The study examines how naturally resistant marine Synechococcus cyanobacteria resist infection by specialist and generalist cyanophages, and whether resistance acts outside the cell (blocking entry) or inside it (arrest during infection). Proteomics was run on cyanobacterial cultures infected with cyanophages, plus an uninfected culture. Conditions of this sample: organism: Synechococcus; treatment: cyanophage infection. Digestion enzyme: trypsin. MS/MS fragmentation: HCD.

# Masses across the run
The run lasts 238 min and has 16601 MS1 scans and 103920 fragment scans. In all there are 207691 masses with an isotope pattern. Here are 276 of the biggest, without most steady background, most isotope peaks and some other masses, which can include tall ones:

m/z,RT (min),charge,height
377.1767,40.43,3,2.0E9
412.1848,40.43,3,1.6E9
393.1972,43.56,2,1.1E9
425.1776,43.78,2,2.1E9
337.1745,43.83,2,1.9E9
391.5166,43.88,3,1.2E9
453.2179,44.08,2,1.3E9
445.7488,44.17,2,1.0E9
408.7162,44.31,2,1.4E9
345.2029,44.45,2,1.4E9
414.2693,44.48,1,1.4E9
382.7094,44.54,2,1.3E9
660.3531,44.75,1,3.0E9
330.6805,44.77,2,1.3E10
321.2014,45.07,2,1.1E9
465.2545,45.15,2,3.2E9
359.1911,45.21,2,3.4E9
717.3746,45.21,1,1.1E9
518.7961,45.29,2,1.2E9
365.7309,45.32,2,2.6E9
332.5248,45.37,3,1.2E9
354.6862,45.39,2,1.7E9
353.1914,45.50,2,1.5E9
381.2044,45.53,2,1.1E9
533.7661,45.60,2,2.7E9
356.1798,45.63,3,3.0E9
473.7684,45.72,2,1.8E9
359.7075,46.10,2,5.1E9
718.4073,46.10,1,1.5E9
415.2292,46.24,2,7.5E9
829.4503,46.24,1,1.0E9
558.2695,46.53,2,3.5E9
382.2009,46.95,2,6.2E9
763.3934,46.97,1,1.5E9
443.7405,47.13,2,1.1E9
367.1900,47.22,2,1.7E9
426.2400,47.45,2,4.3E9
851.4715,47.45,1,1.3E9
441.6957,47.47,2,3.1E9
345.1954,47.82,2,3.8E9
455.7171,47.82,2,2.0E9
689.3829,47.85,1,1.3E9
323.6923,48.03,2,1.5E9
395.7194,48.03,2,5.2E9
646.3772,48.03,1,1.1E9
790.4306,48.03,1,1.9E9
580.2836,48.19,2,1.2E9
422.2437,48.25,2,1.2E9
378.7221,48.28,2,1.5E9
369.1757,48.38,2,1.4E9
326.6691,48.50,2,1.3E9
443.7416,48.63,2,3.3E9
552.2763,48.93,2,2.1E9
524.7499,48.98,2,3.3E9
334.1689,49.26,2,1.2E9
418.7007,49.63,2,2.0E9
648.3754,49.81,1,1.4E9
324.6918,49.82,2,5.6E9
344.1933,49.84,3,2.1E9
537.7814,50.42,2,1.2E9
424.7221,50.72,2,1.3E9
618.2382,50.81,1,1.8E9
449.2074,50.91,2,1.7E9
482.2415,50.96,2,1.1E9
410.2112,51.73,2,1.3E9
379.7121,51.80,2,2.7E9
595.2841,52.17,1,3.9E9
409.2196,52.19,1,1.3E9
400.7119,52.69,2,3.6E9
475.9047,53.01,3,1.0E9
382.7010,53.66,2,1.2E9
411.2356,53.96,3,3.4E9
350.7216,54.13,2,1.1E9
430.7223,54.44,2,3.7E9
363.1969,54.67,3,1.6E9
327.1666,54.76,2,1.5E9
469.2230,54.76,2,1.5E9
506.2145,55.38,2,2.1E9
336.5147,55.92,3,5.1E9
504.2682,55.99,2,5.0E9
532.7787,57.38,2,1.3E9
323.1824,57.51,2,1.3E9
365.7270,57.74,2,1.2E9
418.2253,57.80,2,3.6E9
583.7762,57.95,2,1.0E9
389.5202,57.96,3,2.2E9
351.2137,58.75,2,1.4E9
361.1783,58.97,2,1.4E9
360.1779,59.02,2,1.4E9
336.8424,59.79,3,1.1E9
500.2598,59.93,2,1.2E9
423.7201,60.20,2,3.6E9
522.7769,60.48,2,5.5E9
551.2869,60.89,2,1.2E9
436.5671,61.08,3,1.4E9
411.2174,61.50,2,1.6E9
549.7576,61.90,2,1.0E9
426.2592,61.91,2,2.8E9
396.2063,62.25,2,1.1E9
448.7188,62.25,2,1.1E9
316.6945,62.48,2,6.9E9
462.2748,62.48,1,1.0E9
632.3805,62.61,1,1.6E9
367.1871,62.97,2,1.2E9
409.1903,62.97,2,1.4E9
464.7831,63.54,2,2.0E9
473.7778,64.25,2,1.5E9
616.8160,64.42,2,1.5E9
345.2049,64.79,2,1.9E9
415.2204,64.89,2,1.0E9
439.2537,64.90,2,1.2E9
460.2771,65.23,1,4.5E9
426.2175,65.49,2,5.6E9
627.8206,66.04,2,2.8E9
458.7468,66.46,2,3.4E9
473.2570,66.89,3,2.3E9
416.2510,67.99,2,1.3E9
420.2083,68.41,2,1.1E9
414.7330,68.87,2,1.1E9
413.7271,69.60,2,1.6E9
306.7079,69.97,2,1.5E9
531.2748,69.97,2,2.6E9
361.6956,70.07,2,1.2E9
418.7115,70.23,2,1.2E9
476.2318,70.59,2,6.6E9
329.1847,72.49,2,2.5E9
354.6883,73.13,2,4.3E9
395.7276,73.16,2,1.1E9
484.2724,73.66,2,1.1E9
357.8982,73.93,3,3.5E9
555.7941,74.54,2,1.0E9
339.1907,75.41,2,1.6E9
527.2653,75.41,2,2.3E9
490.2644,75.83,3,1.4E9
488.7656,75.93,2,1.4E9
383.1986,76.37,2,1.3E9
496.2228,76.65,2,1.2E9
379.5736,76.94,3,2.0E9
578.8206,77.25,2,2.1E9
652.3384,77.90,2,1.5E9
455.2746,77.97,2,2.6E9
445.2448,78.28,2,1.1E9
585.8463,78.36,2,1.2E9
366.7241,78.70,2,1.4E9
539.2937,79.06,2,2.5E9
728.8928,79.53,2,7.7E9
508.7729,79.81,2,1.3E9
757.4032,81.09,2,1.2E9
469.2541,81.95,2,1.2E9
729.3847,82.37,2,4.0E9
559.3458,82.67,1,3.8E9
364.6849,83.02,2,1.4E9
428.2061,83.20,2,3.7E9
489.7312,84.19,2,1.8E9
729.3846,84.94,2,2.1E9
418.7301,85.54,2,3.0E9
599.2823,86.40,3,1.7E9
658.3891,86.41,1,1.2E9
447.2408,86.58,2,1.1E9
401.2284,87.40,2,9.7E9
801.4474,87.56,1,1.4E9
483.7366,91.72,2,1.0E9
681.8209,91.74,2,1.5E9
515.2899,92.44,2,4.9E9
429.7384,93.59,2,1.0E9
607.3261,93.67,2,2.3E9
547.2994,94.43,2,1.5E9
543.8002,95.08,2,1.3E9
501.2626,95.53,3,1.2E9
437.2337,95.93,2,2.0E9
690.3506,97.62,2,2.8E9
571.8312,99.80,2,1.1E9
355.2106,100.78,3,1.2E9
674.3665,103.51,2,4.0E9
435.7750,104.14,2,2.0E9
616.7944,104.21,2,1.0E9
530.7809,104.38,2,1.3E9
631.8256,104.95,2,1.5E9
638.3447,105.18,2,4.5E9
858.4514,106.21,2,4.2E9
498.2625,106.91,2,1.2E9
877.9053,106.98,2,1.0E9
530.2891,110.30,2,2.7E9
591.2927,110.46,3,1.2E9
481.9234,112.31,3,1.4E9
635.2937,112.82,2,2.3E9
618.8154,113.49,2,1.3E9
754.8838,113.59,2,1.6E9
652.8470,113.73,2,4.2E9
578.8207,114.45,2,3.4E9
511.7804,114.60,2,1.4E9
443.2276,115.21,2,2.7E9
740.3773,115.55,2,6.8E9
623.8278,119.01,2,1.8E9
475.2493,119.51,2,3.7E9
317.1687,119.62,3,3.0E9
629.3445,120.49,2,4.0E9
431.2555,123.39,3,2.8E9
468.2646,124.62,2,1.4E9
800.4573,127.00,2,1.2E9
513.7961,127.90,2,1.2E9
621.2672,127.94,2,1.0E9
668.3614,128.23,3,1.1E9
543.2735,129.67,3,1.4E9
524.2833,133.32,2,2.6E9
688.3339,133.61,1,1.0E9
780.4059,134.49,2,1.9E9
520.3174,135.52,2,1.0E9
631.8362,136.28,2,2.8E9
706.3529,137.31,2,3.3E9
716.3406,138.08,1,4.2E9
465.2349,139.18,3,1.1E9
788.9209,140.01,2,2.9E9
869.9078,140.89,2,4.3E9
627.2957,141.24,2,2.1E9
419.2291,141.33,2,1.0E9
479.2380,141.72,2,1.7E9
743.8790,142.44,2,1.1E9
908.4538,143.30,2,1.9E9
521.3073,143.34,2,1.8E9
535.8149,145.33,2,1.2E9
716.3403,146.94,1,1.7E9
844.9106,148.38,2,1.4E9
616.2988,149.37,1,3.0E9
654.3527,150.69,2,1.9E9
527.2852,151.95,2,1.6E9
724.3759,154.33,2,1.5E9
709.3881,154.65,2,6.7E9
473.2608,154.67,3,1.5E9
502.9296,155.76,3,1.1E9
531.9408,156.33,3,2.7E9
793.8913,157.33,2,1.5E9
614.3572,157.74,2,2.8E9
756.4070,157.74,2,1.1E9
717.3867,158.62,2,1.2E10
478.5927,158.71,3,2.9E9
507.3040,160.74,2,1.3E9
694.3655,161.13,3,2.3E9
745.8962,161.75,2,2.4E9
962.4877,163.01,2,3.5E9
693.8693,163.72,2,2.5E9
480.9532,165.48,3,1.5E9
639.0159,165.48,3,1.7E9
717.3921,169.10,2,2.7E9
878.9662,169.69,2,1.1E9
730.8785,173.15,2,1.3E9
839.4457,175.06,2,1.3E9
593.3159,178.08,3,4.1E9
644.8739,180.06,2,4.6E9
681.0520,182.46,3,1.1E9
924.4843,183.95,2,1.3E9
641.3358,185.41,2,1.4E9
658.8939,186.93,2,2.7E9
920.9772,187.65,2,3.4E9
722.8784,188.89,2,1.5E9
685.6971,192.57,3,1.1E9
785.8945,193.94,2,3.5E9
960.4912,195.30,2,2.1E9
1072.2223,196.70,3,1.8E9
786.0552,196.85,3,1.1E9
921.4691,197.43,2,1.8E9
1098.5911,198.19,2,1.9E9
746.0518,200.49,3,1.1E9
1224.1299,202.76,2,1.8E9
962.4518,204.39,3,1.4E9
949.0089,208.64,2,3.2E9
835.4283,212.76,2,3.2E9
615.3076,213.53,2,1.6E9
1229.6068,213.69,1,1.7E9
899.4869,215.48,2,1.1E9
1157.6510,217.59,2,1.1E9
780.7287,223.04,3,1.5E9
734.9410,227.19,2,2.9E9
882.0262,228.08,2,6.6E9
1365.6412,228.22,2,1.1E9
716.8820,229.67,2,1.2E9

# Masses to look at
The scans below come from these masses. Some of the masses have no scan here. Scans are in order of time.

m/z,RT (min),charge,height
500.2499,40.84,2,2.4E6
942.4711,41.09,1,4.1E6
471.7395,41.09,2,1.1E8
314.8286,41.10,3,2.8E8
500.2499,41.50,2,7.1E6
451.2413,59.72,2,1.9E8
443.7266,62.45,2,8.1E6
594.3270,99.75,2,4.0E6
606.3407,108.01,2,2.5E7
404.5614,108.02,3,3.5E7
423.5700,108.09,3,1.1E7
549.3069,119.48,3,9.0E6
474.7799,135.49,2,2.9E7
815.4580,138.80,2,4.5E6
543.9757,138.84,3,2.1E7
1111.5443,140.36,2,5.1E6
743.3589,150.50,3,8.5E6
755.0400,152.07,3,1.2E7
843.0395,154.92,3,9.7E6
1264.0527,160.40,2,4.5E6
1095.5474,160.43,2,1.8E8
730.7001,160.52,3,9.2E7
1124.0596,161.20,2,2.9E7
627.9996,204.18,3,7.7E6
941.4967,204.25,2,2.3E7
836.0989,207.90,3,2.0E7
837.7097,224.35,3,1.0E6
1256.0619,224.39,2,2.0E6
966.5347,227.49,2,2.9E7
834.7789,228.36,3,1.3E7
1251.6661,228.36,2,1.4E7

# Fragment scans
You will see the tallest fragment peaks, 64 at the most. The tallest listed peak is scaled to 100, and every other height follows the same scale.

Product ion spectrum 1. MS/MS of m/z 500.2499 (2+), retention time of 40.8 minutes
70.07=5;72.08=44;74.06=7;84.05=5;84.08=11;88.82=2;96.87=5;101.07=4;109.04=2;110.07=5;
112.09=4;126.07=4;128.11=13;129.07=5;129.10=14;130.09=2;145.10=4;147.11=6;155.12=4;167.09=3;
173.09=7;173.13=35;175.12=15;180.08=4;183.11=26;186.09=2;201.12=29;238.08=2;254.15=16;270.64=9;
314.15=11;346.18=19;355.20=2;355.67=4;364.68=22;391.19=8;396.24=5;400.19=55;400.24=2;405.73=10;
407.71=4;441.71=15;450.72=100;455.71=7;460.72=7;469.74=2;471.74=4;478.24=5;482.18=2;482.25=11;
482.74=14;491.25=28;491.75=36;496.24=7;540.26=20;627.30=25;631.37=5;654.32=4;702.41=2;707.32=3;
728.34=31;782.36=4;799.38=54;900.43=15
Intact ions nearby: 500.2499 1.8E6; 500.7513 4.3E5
Fragment annotation: y1 +R at 175.12, y3 +GN at 346.18, y4 +H(+57.02) at 540.26, y4++ at 270.64, y5 +S at 627.30, y5++ at 314.15, y6 +T at 728.34, y6++ at 364.68, y7 +A at 799.38, y7++ at 400.19, y8 +T at 900.43, y8++ at 450.72, b2 +VT at 201.12, b6 at 654.32, y6-H2O++ at 355.67, y7-NH3 at 782.36, y7-H2O++ at 391.19, y8-H2O++ at 441.71, b2-H2O at 183.11, b3-H2O at 254.15, b4-H2O at 355.20, a2 at 173.13, p-H2O++ at 491.25, TA-CO internal at 145.10, TA internal at 173.09, imm(V) at 72.08, imm(T) at 74.06, imm(H) at 110.07, imm(R-NH3) at 112.09
Best hit: VTATSH(+57.02)GNR - likely, 75%

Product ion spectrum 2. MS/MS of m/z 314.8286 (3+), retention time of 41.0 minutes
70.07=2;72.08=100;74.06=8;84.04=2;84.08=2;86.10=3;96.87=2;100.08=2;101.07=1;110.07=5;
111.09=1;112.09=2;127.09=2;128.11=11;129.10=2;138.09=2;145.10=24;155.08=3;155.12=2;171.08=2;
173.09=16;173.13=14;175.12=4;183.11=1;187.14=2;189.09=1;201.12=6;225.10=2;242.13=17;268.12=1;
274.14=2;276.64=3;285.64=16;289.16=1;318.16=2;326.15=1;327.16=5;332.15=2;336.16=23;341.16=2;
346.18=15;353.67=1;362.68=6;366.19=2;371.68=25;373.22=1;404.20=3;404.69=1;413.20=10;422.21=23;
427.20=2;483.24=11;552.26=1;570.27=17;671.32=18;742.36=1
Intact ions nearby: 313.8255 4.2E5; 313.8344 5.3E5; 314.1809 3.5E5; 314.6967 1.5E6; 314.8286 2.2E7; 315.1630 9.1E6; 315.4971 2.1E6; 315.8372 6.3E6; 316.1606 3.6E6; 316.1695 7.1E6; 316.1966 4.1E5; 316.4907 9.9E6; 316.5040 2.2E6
Fragment annotation: y1 +R at 175.12, y2 +N at 289.16, y3 +G at 346.18, y4 +H at 483.24, y4++ at 242.13, y5 +S at 570.27, y5++ at 285.64, y6 +T at 671.32, y6++ at 336.16, y7 +A at 742.36, y7++ at 371.68, y8++ +T at 422.21, b2 +VT at 201.12, y5-H2O at 552.26, y5-H2O++ at 276.64, y6-H2O++ at 327.16, y7-H2O++ at 362.68, y8-H2O++ at 413.20, b2-H2O at 183.11, a2 at 173.13, TA-CO internal at 145.10, TA-H2O internal at 155.08, TS-H2O internal at 171.08, TA internal at 173.09, TS internal at 189.09, SH internal at 225.10, TAT internal at 274.14, TSH internal at 326.15, imm(V) at 72.08, imm(T) at 74.06, imm(H) at 110.07, imm(R-NH3) at 112.09
Best hit: VTATSHGNR - probable, 90%

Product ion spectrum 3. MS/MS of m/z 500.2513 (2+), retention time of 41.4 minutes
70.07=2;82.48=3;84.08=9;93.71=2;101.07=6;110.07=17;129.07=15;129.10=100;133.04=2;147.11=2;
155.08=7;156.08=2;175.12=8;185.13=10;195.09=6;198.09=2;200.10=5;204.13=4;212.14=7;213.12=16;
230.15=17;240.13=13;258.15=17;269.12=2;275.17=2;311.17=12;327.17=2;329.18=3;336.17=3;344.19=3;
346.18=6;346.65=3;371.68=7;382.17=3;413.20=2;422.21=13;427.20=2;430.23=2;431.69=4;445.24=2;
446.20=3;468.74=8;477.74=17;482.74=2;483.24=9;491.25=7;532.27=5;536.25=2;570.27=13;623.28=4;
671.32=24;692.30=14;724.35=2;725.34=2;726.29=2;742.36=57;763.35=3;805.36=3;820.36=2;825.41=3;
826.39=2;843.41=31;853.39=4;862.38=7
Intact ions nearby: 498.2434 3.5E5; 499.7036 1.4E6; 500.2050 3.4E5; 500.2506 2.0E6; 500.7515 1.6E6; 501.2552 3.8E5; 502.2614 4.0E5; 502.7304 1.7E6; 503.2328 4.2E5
Against scan 2, this peptide measures about 57.02 Da heavier. Recurring here: that scan's y3, y4, y5, y6, y6++, y7, y7++ and y8++. Moved by the same mass: that scan's b2 to 258.15.
Fragment annotation: y1 +R at 175.12, y3 +GN at 346.18, y4 +H at 483.24, y5 +S at 570.27, y6 +T at 671.32, y6++ at 336.17, y7 +A at 742.36, y7++ at 371.68, y8 +T at 843.41, y8++ at 422.21, b2 +(+57.02)-VT at 258.15, b3 +A at 329.18, b4 +T at 430.23, y7-H2O at 724.35, y7-NH3 at 725.34, y8-NH3 at 826.39, b2-H2O at 240.13, b3-H2O at 311.17, a1 at 129.10, a2 at 230.15, p-H2O++ at 491.25, HG internal at 195.09, imm(H) at 110.07
Best hit: (+57.02)-VTATSHGNR - likely, 65%

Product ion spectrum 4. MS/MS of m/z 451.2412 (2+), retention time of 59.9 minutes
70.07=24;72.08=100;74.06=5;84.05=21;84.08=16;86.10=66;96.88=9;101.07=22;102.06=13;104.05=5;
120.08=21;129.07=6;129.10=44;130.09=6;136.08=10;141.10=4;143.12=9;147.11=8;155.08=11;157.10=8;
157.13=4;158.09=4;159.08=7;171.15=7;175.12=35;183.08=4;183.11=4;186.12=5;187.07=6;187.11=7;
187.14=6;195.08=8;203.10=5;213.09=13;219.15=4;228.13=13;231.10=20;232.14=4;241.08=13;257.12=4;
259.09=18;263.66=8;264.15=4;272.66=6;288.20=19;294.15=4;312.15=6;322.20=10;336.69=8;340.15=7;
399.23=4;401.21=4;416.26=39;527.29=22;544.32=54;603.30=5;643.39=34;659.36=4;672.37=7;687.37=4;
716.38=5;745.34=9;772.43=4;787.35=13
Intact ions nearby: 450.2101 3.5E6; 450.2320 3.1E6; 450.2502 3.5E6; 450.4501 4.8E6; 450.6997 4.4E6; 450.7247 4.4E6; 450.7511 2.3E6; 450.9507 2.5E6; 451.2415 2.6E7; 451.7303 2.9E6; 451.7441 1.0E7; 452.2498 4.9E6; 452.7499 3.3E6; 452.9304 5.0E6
Fragment annotation: y1 +R at 175.12, y2 +L at 288.20, y3 +Q at 416.26, y4 +Q at 544.32, y4++ at 272.66, y5 +V at 643.39, y5++ at 322.20, y6 +E at 772.43, b2 +EE at 259.09, y1-NH3 at 158.09, y3-NH3 at 399.23, y4-NH3 at 527.29, y4-NH3++ at 264.15, b2-H2O at 241.08, b3-H2O at 340.15, a1 at 102.06, a2 at 231.10, VQ internal at 228.13, QQ internal at 257.12, imm(V) at 72.08, imm(E-H2O) at 84.05, imm(L/I) at 86.10, imm(Q) at 101.07
Best hit: EEVQQLR - confident, 99%

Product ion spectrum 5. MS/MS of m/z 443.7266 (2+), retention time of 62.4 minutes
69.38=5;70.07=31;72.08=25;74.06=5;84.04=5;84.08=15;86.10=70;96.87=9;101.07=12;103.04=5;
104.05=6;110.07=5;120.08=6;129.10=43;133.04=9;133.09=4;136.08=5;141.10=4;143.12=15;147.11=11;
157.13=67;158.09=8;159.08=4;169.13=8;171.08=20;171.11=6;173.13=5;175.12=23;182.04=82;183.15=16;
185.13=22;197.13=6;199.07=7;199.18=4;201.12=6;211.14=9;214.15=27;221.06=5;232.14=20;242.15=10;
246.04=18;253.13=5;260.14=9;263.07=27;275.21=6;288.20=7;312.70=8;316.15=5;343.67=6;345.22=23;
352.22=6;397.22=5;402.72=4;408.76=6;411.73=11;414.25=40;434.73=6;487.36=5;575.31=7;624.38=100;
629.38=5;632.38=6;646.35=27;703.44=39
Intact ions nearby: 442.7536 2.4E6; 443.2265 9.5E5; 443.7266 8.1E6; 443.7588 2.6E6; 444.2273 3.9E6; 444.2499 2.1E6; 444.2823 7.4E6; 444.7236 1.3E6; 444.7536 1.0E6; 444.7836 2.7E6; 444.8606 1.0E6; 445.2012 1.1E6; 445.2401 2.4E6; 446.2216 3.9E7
Fragment annotation: y1 +R at 175.12, y4 +PAA at 414.25, y6 +PL at 624.38, y6++ at 312.70, b2 +DM(+15.99) at 263.07, y1-NH3 at 158.09, y4-NH3 at 397.22, b2-CH4SO at 199.07, p-CH4SO++ at 411.73, imm(P) at 70.07, imm(L/I) at 86.10, imm(M) at 104.05
Best hit: DM(+15.99)PLPAAR - unlikely, 30%

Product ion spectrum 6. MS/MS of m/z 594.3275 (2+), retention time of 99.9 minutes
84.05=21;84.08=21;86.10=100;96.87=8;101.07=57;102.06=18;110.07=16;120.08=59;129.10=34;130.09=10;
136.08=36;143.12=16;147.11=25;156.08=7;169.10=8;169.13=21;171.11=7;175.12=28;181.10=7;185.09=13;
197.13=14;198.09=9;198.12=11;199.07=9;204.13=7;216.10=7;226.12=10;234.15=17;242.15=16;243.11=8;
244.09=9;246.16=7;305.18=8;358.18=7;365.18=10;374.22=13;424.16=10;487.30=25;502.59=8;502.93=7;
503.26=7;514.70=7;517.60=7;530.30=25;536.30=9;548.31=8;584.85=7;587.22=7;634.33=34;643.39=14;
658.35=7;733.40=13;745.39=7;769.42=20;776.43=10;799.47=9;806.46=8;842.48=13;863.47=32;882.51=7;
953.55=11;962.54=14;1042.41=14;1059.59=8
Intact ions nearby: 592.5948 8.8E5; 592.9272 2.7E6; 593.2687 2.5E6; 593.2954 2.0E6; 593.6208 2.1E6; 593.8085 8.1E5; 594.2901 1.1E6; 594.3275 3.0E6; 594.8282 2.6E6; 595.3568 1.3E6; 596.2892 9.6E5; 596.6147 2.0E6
Fragment annotation: y1 +K at 147.11, y8 at 776.43, y9 +S at 863.47, y10 +V at 962.54, y11 +P at 1059.59, y11++ at 530.30, b2 +(+57.02)-AP at 226.12, y1-H2O at 129.10, y1-NH3 at 130.09, y9-CH4SO at 799.47, a1 at 101.07, a2 at 198.12, SGA-H2O internal at 198.09, SGA internal at 216.10, imm(K-NH3) at 84.08, imm(L/I) at 86.10
Best hit: (+57.02)-APVSGAAM(+15.99)GLIK - possible, 40%

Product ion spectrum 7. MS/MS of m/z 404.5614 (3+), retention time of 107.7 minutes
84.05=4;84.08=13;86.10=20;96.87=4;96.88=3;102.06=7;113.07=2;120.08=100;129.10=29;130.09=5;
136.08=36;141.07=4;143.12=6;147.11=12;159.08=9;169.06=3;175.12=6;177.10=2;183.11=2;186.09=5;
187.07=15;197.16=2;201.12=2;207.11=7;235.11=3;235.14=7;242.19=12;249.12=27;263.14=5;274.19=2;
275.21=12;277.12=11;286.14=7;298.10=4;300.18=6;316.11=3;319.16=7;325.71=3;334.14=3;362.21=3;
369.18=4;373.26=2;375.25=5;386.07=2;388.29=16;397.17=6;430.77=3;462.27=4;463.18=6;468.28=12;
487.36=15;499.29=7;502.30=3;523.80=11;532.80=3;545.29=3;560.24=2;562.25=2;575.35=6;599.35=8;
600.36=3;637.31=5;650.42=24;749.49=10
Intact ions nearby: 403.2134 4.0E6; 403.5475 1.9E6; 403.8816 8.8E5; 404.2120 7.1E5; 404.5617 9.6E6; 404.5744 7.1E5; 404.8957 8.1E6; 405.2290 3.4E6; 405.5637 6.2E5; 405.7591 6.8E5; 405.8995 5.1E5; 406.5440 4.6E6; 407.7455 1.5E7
Fragment annotation: y1 +K at 147.11, y2 +K at 275.21, y3 +L at 388.29, y4 +V at 487.36, y5 +Y at 650.42, y5++ at 325.71, y6 +V at 749.49, y6++ at 375.25, y8++ +GE at 468.28, y9++ +E at 532.80, b2 +FE at 277.12, b3 +G at 334.14, b4 +E at 463.18, b5 +V at 562.25, y1-H2O at 129.10, y1-NH3 at 130.09, y7-H2O++ at 430.77, y9-H2O++ at 523.80, a2 at 249.12, EG-CO internal at 159.08, EG-H2O internal at 169.06, EG internal at 187.07, VY-CO internal at 235.14, LK internal at 242.19, VY internal at 263.14, GEV internal at 286.14, EGE-H2O internal at 298.10, EGE internal at 316.11, VYV internal at 362.21, imm(E-H2O) at 84.05, imm(K-NH3) at 84.08, imm(L/I) at 86.10, imm(E) at 102.06, imm(F) at 120.08, imm(Y) at 136.08
Best hit: FEGEVYVLKK - confident, 99%

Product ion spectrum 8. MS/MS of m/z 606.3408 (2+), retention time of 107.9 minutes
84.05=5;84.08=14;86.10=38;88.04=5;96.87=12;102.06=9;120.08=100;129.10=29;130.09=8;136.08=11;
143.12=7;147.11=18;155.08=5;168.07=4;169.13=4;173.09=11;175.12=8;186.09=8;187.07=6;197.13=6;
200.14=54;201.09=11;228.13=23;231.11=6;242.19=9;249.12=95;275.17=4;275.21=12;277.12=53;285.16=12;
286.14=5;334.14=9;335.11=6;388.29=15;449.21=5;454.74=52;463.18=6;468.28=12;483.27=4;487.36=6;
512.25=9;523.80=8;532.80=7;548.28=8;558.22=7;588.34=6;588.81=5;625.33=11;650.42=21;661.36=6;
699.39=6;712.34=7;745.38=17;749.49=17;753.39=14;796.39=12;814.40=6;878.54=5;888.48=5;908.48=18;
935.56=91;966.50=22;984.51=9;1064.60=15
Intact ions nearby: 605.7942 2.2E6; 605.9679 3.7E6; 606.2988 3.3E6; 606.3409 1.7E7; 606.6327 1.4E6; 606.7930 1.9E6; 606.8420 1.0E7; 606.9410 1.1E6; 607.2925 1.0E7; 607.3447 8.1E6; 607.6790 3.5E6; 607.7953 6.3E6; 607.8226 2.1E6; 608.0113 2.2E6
Same neutral mass as scan 7, in a different charge state and at about the same time. The peaks in common include scan 7's y1, y2, y3, y4, y5, y6, y8++ and y9++.
Fragment annotation: y1 +K at 147.11, y2 +K at 275.21, y3 +L at 388.29, y4 +V at 487.36, y5 +Y at 650.42, y6 +V at 749.49, y7 +E at 878.54, y8 +G at 935.56, y8++ at 468.28, y9 +E at 1064.60, y9++ at 532.80, b2 +FE at 277.12, b3 +G at 334.14, b4 +E at 463.18, y1-H2O at 129.10, y1-NH3 at 130.09, y9-H2O++ at 523.80, a2 at 249.12, EG internal at 187.07, LK internal at 242.19, GEV internal at 286.14, GEVY internal at 449.21, imm(E-H2O) at 84.05, imm(K-NH3) at 84.08, imm(L/I) at 86.10, imm(E) at 102.06, imm(F) at 120.08, imm(Y) at 136.08
Best hit: FEGEVYVLKK - confident, 99%

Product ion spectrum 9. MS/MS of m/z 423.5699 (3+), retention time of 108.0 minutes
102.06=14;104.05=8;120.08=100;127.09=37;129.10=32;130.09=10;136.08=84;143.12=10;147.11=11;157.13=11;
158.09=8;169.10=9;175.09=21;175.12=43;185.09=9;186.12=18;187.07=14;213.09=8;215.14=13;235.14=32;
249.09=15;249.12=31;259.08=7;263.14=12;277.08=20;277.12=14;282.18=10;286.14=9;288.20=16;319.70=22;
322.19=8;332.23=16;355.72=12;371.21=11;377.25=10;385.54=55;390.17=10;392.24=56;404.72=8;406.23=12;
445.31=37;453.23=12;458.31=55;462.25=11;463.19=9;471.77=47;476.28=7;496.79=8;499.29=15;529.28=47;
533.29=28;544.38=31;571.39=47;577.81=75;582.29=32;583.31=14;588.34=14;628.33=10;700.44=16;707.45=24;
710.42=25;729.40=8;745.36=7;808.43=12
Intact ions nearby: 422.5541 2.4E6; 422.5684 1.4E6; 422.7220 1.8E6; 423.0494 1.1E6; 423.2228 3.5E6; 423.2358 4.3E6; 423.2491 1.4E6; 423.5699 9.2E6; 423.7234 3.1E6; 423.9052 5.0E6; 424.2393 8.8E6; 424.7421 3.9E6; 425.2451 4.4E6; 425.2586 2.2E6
Against scan 8, this peptide measures about 57.02 Da heavier. The peaks in common include that scan's b2, b4 and y1. Shifted by that mass, divided by the ion's charge: that scan's y2 to 332.23, y3 to 445.31, y4 to 544.38, y5 to 707.45, y8++ to 496.79.
Fragment annotation: y1 +K at 147.11, y2 +K(+57.02) at 332.23, y3 +L at 445.31, y4 +V at 544.38, y5 +Y at 707.45, y8++ +GEV at 496.79, b2 +FE at 277.12, b4 +GE at 463.19, y1-H2O at 129.10, y1-NH3 at 130.09, a2 at 249.12, GEV internal at 286.14, imm(E) at 102.06, imm(F) at 120.08, imm(Y) at 136.08
Best hit: FEGEVYVLK(+57.02)K - likely, 75%

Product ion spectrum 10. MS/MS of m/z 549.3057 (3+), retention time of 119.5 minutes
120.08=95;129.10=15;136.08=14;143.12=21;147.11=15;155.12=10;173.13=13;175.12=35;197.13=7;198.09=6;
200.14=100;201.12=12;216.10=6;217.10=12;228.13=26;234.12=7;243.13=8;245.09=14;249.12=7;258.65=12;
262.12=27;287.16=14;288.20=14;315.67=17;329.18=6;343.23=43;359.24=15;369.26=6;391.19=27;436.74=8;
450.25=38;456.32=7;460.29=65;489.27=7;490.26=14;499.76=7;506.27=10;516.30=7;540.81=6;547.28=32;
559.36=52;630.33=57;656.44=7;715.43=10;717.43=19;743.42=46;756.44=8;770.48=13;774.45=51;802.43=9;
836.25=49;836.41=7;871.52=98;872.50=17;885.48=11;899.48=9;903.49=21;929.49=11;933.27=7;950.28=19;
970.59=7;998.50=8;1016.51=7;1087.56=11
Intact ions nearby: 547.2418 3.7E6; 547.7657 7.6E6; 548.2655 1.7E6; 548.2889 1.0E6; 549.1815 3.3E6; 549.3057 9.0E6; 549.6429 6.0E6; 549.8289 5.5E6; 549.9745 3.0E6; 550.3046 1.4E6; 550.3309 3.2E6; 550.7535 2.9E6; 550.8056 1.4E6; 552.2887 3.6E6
Fragment annotation: y1 +R at 175.12, y2 +I at 288.20, y3 +A at 359.24, y4 +T at 460.29, y5 +V at 559.36, y7 +SA at 717.43, y8 +G at 774.45, y9 +E at 903.49, b4 at 516.30, b4++ at 258.65, b5++ +G at 287.16, b6++ +G at 315.67, b7 +L at 743.42, b8++ +E at 436.74, b9 +G at 929.49, b10 +S at 1016.51, b11 +A at 1087.56, y8-H2O at 756.44, y9-H2O at 885.48, y13-H2O++ at 630.33, b2-NH3++ at 120.08, b10-H2O at 998.50, b10-H2O++ at 499.76, a7 at 715.43, VT-CO internal at 173.13, GSA-H2O internal at 198.09, VT internal at 201.12, GSA internal at 216.10, GGL internal at 228.13, LE internal at 243.13
Best hit: RVLM(+15.99)GGLEGSAVTAIR - confident, 99%

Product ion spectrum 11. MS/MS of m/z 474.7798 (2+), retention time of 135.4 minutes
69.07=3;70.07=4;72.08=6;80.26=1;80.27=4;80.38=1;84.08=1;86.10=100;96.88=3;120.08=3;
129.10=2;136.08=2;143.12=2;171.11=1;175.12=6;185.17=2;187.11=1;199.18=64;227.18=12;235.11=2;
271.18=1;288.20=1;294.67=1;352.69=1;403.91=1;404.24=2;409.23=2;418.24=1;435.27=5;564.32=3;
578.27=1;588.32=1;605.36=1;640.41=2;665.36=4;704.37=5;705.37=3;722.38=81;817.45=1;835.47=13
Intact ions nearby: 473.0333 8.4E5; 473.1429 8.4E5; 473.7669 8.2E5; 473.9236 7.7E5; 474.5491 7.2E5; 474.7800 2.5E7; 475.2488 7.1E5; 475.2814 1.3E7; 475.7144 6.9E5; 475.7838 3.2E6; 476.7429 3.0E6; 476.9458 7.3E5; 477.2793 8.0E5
Fragment annotation: y1 +R at 175.12, y2 +I at 288.20, y3 +F at 435.27, y4 +E at 564.32, y5 +T at 665.36, y6 +G at 722.38, y7 +I at 835.47, y7++ at 418.24, b2 +II at 227.18, y2-NH3 at 271.18, y6-H2O at 704.37, y6-H2O++ at 352.69, y7-H2O at 817.45, y7-H2O++ at 409.23, a2 at 199.18, IG-CO internal at 143.12, IG internal at 171.11, imm(L/I) at 86.10, imm(F) at 120.08
Best hit: IIGTEFIR - confident, 99%

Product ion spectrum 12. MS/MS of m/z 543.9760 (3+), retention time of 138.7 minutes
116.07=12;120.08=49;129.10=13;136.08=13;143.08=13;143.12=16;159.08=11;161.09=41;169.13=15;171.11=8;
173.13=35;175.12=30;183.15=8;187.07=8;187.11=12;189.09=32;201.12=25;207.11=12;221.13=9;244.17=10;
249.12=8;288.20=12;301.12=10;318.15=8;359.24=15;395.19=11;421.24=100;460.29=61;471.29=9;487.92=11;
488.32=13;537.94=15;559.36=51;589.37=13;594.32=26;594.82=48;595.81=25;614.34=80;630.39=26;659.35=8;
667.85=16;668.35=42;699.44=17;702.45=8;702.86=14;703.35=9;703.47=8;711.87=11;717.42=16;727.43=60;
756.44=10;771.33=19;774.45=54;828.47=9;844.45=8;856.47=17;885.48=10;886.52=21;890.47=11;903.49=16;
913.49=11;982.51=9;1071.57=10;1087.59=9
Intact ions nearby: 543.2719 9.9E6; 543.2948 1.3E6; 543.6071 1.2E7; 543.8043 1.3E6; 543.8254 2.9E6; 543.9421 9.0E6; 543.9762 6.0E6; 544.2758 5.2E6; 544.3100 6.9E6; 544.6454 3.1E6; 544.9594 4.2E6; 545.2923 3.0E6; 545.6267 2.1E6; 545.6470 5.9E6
Relative to scan 10, the neutral mass is about 15.99 Da lighter. Shared peaks include scan 10's y1, y2, y3, y4, y5, y7, y8 and y9. Shifted by that mass: that scan's b7 to 727.43, b9 to 913.49, b11 to 1071.57.
Fragment annotation: y1 +R at 175.12, y2 +I at 288.20, y3 +A at 359.24, y4 +T at 460.29, y5 +V at 559.36, y6 +A at 630.39, y7 +S at 717.42, y8 +G at 774.45, y9 +E at 903.49, b6 at 614.34, b7 +L at 727.43, b8 +E at 856.47, b9 +G at 913.49, b11 +SA at 1071.57, y8-H2O at 756.44, y9-H2O at 885.48, b2-NH3++ at 120.08, b10-H2O at 982.51, a7 at 699.44, GL-CO internal at 143.12, SA internal at 159.08, GL internal at 171.11, VT-CO internal at 173.13, EG internal at 187.07, VT internal at 201.12
Best hit: RVLMGGLEGSAVTAIR - confident, 99%

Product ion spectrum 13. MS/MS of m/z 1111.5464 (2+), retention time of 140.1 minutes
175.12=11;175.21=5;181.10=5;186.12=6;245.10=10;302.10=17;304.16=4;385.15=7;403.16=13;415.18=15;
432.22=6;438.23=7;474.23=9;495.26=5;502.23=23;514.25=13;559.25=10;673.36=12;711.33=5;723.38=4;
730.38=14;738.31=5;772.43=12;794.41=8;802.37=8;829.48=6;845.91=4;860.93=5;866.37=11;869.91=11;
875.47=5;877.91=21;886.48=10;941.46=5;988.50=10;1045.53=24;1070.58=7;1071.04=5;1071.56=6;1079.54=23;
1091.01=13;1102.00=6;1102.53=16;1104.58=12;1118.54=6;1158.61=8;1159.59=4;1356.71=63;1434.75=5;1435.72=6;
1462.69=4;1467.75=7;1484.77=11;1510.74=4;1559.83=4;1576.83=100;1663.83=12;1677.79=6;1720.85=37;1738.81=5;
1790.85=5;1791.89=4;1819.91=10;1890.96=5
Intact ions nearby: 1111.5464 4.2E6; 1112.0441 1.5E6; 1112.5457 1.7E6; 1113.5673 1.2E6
Fragment annotation: nothing assigned
Best hit: not identified

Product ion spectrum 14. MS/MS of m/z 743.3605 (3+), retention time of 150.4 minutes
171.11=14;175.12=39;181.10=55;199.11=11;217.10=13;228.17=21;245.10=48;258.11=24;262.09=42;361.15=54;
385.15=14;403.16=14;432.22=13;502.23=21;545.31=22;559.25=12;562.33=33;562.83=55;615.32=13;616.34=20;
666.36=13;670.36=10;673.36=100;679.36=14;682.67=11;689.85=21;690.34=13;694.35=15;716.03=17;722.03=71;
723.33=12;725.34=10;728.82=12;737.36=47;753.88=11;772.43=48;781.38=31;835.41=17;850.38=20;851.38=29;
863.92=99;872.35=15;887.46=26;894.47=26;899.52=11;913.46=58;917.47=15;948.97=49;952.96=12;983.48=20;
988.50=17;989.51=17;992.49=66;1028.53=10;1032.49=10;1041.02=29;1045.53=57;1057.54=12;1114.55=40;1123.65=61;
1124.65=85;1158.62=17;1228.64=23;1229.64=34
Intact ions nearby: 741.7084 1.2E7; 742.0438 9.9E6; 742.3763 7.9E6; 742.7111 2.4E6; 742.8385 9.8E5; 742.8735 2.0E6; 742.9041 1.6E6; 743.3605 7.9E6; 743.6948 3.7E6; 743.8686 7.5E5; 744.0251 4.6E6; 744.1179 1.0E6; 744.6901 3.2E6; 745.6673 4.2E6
Fragment annotation: nothing assigned
Best hit: unknown

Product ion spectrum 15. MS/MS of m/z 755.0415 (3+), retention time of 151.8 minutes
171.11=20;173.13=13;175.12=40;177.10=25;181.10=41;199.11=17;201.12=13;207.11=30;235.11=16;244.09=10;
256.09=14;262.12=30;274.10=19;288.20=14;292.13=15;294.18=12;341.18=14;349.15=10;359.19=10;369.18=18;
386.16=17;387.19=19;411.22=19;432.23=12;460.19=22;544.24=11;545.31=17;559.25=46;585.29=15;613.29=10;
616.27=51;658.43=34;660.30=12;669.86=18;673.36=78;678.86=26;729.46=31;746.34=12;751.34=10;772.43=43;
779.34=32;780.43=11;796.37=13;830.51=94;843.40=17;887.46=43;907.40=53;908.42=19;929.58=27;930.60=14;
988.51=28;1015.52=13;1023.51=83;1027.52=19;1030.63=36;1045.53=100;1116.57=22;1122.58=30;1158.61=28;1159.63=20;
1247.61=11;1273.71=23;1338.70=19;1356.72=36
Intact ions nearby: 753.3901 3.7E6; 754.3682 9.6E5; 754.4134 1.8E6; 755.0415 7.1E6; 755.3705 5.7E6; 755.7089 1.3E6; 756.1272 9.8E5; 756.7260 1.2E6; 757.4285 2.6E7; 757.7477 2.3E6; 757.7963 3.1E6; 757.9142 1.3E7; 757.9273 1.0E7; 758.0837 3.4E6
Fragment annotation: y1 +R at 175.12, y4 +LQE at 545.31, y6 +GA at 673.36, y7 +V at 772.43, y8 +D at 887.46, y9 +T at 988.51, y10 +G at 1045.53, y11 +L at 1158.61, y13 +PT at 1356.72, y13++ at 678.86, b4 at 460.19, b5 +V at 559.25, b7 +GY at 779.34, b8 +Q at 907.40, y10-H2O at 1027.52, y13-H2O at 1338.70, y13-H2O++ at 669.86, b8-CH4SO at 843.40, a7 at 751.34, AV internal at 171.11, PT-H2O internal at 181.10, PT internal at 199.11, GTD-H2O internal at 256.09, GTD internal at 274.10, YQ internal at 292.13, GYQ internal at 349.15, LGTD internal at 387.19, PTLGTD internal at 585.29
Best hit: (+57.02)-M(+15.99)PSAVGYQPTLGTDVGALQER - possible, 55%

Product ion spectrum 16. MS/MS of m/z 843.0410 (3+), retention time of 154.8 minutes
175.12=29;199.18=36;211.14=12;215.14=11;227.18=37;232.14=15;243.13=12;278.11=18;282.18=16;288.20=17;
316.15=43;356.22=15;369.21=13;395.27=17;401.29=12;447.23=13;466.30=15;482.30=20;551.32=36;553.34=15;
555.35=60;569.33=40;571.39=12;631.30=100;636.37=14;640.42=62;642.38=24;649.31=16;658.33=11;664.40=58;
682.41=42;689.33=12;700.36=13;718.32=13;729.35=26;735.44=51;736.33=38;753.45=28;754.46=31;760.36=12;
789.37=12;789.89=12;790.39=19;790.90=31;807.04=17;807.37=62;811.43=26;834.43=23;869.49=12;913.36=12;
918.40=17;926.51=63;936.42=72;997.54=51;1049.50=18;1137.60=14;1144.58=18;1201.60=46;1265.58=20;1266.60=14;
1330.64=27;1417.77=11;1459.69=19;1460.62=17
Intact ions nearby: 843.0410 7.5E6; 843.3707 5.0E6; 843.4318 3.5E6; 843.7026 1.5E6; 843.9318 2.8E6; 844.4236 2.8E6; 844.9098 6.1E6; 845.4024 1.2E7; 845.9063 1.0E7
Fragment annotation: y1 +R at 175.12, y2 +G at 232.14, y4 +NT at 447.23, y5 +W(+15.99) at 649.31, y7 +AS at 807.37, y8 +E at 936.42, y9 +I at 1049.50, y11 +DT at 1265.58, b2 +YN at 278.11, b9 at 913.36, y5-H2O at 631.30, y5-H2O++ at 316.15, y6-H2O at 718.32, y7-H2O at 789.37, y8-H2O at 918.40
Best hit: YNSSEGGAFYSVDTIEASW(+15.99)NTGR - probable, 90%

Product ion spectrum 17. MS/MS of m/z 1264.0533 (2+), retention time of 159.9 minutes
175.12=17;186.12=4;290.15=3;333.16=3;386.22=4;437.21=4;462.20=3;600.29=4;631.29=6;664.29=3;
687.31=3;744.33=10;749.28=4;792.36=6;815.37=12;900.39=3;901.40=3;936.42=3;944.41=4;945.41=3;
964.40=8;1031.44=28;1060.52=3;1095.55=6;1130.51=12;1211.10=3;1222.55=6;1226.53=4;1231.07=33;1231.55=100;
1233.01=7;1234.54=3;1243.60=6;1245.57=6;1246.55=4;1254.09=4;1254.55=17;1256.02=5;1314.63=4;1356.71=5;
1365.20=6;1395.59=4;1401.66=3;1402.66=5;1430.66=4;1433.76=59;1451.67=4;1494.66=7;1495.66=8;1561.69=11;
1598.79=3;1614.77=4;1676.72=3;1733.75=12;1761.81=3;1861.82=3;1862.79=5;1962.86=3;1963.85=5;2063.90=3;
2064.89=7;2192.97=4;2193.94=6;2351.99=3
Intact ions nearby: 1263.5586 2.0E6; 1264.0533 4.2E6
Fragment annotation: y1 +R at 175.12, y8 at 936.42, y13 at 1451.67, y14 +Y at 1614.77, y15 +F at 1761.81, y5-H2O at 631.29, b8-NH3 at 749.28
Best hit: YNSSEGGAFYSVDTIEASW(+15.99)NTGR - unlikely, 35%

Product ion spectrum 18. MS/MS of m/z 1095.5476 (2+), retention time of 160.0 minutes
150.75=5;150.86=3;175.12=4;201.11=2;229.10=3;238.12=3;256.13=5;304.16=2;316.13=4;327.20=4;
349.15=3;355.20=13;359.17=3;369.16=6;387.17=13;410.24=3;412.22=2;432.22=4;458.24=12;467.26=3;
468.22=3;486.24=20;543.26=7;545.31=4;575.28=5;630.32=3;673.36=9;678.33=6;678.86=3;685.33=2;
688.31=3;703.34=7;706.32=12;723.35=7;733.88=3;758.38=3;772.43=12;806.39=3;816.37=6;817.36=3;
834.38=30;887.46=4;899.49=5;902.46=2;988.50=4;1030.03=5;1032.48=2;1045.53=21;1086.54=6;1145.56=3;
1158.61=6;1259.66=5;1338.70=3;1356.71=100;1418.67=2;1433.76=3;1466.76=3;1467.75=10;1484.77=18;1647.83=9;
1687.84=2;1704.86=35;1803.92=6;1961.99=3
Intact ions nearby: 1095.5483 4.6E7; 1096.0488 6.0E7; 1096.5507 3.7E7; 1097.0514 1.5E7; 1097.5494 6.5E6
Fragment annotation: y1 +R at 175.12, y2 +E at 304.16, y3 +Q at 432.22, y4 +L at 545.31, y6 +GA at 673.36, y7 +V at 772.43, y8 +D at 887.46, y9 +T at 988.50, y10 +G at 1045.53, y11 +L at 1158.61, y12 +T at 1259.66, y13 +P at 1356.71, y13++ at 678.86, y14 +Q at 1484.77, y15 +Y at 1647.83, y16 +G at 1704.86, y17 +V at 1803.92, y17++ at 902.46, y19 +SA at 1961.99, y20++ +P at 1030.03, b2 +MP at 229.10, b3 +S at 316.13, b4 +A at 387.17, b5 +V at 486.24, b6 +G at 543.26, b7 +Y at 706.32, b8 +Q at 834.38, b10 +PT at 1032.48, b11 +L at 1145.56, b14 +GTD at 1418.67, y13-H2O at 1338.70, y14-H2O at 1466.76, y14-NH3 at 1467.75, y14-H2O++ at 733.88, y16-NH3 at 1687.84, b4-H2O at 369.16, b5-H2O at 468.22, b7-H2O at 688.31, b8-H2O at 816.37, b8-NH3 at 817.36, a2 at 201.11, a4 at 359.17, a5 at 458.24, a7 at 678.33, a8 at 806.39, p-H2O++ at 1086.54, PSA-H2O internal at 238.12, PSA internal at 256.13, GYQ internal at 349.15, PSAV internal at 355.20, PSAVG internal at 412.22, PSAVGY internal at 575.28
Best hit: MPSAVGYQPTLGTDVGALQER - confident, 99%

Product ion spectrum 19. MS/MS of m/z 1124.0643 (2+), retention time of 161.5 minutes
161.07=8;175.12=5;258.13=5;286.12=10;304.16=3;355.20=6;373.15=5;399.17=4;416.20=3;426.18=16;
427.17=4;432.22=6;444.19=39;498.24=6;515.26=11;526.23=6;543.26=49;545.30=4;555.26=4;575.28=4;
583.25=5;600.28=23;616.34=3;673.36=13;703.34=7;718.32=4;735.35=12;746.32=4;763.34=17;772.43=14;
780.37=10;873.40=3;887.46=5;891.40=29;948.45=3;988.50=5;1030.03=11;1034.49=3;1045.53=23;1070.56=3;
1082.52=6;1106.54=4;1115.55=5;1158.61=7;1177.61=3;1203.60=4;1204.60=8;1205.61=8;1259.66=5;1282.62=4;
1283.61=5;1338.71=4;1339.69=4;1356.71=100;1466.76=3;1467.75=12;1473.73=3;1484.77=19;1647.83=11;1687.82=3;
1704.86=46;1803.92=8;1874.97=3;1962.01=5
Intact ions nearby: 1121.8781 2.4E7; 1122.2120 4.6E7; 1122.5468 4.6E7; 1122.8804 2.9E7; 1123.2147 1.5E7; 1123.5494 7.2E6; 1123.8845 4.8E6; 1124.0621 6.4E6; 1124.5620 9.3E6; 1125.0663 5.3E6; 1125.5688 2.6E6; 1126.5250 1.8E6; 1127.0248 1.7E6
Compared with scan 18, this peptide measures about 57.03 Da heavier. Recurring here: scan 18's y12, y13, y14, y15, y16, y17, y19 and y20++. Moved by the same mass: scan 18's b5 to 543.26, b6 to 600.28, b7 to 763.34, b8 to 891.40.
Fragment annotation: y1 +R at 175.12, y2 +E at 304.16, y3 +Q at 432.22, y4 +L at 545.30, y5 +A at 616.34, y6 +G at 673.36, y7 +V at 772.43, y8 +D at 887.46, y9 +T at 988.50, y10 +G at 1045.53, y11 +L at 1158.61, y12 +T at 1259.66, y13 +P at 1356.71, y14 +Q at 1484.77, y15 +Y at 1647.83, y16 +G at 1704.86, y17 +V at 1803.92, y18 +A at 1874.97, y19 +S at 1962.01, y20++ +P at 1030.03, b2 +(+57.02)-MP at 286.12, b3 +S at 373.15, b4 +A at 444.19, b5 +V at 543.26, b6 +G at 600.28, b7 +Y at 763.34, b8 +Q at 891.40, y13-H2O at 1338.71, y13-NH3 at 1339.69, y14-H2O at 1466.76, y14-NH3 at 1467.75, y16-NH3 at 1687.82, b4-H2O at 426.18, b8-H2O at 873.40, a1 at 161.07, a2 at 258.13, a4 at 416.20, a5 at 515.26, a7 at 735.35, p-NH3++ at 1115.55, PSAV internal at 355.20, PSAVGY internal at 575.28
Best hit: (+57.02)-MPSAVGYQPTLGTDVGALQER - likely, 65%; M(+57.02)PSAVGYQPTLGTDVGALQER - unlikely, 20%

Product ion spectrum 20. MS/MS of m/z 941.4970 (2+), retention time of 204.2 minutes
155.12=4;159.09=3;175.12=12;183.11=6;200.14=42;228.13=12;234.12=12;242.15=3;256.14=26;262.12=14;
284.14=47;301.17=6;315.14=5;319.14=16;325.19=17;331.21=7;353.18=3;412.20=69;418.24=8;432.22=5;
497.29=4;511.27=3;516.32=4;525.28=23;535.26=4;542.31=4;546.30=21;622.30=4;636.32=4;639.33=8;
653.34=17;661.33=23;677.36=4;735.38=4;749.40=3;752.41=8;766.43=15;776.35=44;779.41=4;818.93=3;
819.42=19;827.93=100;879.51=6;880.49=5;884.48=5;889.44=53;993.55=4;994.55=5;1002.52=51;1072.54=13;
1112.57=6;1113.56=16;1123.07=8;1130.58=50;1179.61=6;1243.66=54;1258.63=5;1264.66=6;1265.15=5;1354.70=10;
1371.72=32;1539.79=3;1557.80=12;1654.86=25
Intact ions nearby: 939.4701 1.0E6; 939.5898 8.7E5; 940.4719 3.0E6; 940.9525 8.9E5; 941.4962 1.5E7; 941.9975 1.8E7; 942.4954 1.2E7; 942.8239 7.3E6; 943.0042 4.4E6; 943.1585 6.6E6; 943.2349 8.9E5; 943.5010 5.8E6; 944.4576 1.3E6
Fragment annotation: y1 +R at 175.12, y3 +GV at 331.21, y4 +S at 418.24, y5 +Q at 546.30, y6 +D at 661.33, y7 +D at 776.35, y8 +L at 889.44, y9 +L at 1002.52, y10 +Q at 1130.58, y11 +L at 1243.66, y12 +Q at 1371.72, y13 +W at 1557.80, y13++ at 779.41, y14 +P at 1654.86, y14++ at 827.93, y15++ +L at 884.48, b2 +NL at 228.13, b3 +P at 325.19, b4 +W at 511.27, b5 +Q at 639.33, b6 +L at 752.41, b8 +QL at 993.55, y10-H2O at 1112.57, y10-NH3 at 1113.56, y12-NH3 at 1354.70, y12-H2O++ at 677.36, y13-H2O at 1539.79, y14-H2O++ at 818.93, y14-NH3++ at 819.42, b5-NH3 at 622.30, b6-NH3 at 735.38, a2 at 200.14, QL internal at 242.15, PW-CO internal at 256.14, PW internal at 284.14, PWQ internal at 412.20, LPWQ internal at 525.28, PWQLQ internal at 653.34, PWQLQL internal at 766.43, imm(W) at 159.09
Best hit: NLPWQLQLLDDQSGVR - confident, 99%

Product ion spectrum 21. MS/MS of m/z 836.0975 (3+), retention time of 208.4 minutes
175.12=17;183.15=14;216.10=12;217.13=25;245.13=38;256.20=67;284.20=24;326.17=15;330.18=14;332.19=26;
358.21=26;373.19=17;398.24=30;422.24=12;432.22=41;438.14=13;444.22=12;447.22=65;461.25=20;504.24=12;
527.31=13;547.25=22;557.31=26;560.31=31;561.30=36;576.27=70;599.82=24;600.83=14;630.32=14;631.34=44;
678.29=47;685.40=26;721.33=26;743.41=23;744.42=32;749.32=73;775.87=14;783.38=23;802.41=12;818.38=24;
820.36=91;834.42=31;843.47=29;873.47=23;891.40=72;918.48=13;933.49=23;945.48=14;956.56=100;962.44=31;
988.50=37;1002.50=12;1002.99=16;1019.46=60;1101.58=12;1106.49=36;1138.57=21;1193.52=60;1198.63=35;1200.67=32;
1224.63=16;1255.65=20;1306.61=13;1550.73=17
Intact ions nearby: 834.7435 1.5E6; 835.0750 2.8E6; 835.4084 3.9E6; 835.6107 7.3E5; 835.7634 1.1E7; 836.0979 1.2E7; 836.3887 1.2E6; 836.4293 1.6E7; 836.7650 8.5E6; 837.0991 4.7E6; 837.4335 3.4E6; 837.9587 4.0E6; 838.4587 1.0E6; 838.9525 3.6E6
Fragment annotation: y1 +R at 175.12, y4 +AGE at 432.22, y5 +D at 547.25, y6 +M at 678.29, y7 +A at 749.32, y8 +A at 820.36, y9 +A at 891.40, y10 +A at 962.44, y11 +G at 1019.46, y12 +S at 1106.49, y13 +S at 1193.52, y14 +L at 1306.61, y16 +PF at 1550.73, y16++ at 775.87, b8 at 843.47, b8++ at 422.24, b9 +L at 956.56, b10++ +P at 527.31, b14++ at 744.42, SGA internal at 216.10, PF-CO internal at 217.13, PF internal at 245.13, LPF internal at 358.21, PFQ internal at 373.19, PFQA internal at 444.22, PFQAL internal at 557.31
Best hit: SALKPFQALPFLSSGAAAAMDAGER - confident, 99%

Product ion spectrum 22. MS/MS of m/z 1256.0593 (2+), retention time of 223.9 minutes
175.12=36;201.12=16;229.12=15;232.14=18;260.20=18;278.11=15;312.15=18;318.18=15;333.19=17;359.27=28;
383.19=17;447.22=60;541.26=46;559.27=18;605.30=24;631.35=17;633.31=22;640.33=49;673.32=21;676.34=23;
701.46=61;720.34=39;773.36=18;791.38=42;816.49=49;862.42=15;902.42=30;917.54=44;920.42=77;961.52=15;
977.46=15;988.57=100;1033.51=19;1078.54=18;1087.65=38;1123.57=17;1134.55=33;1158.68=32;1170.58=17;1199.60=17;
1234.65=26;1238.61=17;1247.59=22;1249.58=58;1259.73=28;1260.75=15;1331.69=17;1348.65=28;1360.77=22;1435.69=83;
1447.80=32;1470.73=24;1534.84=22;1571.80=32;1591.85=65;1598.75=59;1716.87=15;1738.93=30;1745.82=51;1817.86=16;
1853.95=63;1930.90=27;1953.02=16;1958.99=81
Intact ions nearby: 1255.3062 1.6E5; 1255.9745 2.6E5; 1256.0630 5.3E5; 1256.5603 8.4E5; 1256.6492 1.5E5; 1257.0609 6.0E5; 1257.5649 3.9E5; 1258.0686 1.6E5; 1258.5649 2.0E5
Compared with scan 16, the neutral mass is about 16.00 Da lighter. The peaks in common include scan 16's b2, y1 and y2. Shifted by that mass: scan 16's y5 to 633.31, y7 to 791.38, y8 to 920.42, y9 to 1033.51, y11 to 1249.58.
Fragment annotation: y1 +R at 175.12, y2 +G at 232.14, y3 +T at 333.19, y5 +WN at 633.31, y6 +S at 720.34, y7 +A at 791.38, y8 +E at 920.42, y9 +I at 1033.51, y10 +T at 1134.55, y11 +D at 1249.58, y12 +V at 1348.65, y13 +S at 1435.69, y14 +Y at 1598.75, y15 +F at 1745.82, y18 +GGA at 1930.90, b2 +YN at 278.11
Best hit: YNSSEGGAFYSVDTIEASWNTGR - confident, 99%

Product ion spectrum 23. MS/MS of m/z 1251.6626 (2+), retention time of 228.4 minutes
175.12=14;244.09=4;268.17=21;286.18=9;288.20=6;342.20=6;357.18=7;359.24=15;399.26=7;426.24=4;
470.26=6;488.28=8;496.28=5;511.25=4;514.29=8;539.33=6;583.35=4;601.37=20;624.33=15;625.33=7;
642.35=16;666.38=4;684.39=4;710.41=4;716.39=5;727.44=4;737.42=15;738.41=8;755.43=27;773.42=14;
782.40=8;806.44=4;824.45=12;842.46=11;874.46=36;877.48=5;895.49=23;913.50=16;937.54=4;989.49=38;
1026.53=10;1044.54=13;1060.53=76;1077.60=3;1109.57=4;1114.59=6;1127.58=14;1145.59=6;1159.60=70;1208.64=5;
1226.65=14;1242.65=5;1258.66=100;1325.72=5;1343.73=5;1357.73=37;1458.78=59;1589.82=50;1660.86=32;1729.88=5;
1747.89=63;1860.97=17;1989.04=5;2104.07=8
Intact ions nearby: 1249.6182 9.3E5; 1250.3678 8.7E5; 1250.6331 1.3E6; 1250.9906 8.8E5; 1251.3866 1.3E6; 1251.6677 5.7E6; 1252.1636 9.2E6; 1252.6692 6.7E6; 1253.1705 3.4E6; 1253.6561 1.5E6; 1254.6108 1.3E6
Fragment annotation: y1 +R at 175.12, y2 +I at 288.20, y3 +A at 359.24, y4 +E at 488.28, y5 +L at 601.37, y6 +D at 716.39, y7 +G at 773.42, y8 +T at 874.46, y9 +D at 989.49, y10 +A at 1060.53, y11 +V at 1159.60, y12 +V at 1258.66, y13 +V at 1357.73, y14 +T at 1458.78, y15 +M at 1589.82, y16 +A at 1660.86, y17 +S at 1747.89, y18 +L at 1860.97, y19 +Q at 1989.04, y20 +D at 2104.07, b3 +ATL at 286.18, b4 +L at 399.26, b5 +D at 514.29, b6 +Q at 642.35, b7 +L at 755.43, b8 +S at 842.46, b9 +A at 913.50, b10 +M at 1044.54, b11 +T at 1145.59, b13 +VV at 1343.73, y5-H2O at 583.35, b3-H2O at 268.17, b5-H2O at 496.28, b6-H2O at 624.33, b7-H2O at 737.42, b8-H2O at 824.45, b9-H2O at 895.49, b10-H2O at 1026.53, b11-H2O at 1127.58, b12-H2O at 1226.65, b13-H2O at 1325.72, a7 at 727.44, p-H2O++ at 1242.65, DQ internal at 244.09, LLD internal at 342.20, LDQ internal at 357.18, LLDQ internal at 470.26
Best hit: ATLLDQLSAMTVVVADTGDLEAIR - confident, 99%

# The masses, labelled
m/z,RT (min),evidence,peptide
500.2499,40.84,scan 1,VTATSH(+57.02)GNR (uncertain)
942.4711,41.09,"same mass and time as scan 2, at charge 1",VTATSHGNR
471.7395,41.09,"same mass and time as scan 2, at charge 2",VTATSHGNR
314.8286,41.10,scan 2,VTATSHGNR
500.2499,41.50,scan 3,(+57.02)-VTATSHGNR (uncertain)
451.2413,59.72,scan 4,EEVQQLR
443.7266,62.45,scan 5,DM(+15.99)PLPAAR (only a guess)
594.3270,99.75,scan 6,(+57.02)-APVSGAAM(+15.99)GLIK (only a guess)
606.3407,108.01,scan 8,FEGEVYVLKK
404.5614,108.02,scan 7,FEGEVYVLKK
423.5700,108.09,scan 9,FEGEVYVLK(+57.02)K (uncertain)
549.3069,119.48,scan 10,RVLM(+15.99)GGLEGSAVTAIR
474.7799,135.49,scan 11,IIGTEFIR
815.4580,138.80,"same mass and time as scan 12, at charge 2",RVLMGGLEGSAVTAIR
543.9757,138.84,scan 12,RVLMGGLEGSAVTAIR
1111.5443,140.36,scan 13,unknown
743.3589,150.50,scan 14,unknown
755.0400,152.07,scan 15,(+57.02)-M(+15.99)PSAVGYQPTLGTDVGALQER (uncertain)
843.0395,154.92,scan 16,YNSSEGGAFYSVDTIEASW(+15.99)NTGR
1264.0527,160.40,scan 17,YNSSEGGAFYSVDTIEASW(+15.99)NTGR (only a guess)
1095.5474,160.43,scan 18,MPSAVGYQPTLGTDVGALQER
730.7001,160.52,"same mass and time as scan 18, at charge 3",MPSAVGYQPTLGTDVGALQER
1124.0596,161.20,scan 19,(+57.02)-MPSAVGYQPTLGTDVGALQER (site uncertain)
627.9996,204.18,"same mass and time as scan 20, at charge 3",NLPWQLQLLDDQSGVR
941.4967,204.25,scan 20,NLPWQLQLLDDQSGVR
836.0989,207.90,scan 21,SALKPFQALPFLSSGAAAAMDAGER
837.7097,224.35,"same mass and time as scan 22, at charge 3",YNSSEGGAFYSVDTIEASWNTGR
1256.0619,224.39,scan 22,YNSSEGGAFYSVDTIEASWNTGR
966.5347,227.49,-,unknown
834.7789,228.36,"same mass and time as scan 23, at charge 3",ATLLDQLSAMTVVVADTGDLEAIR
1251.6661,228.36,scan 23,ATLLDQLSAMTVVVADTGDLEAIR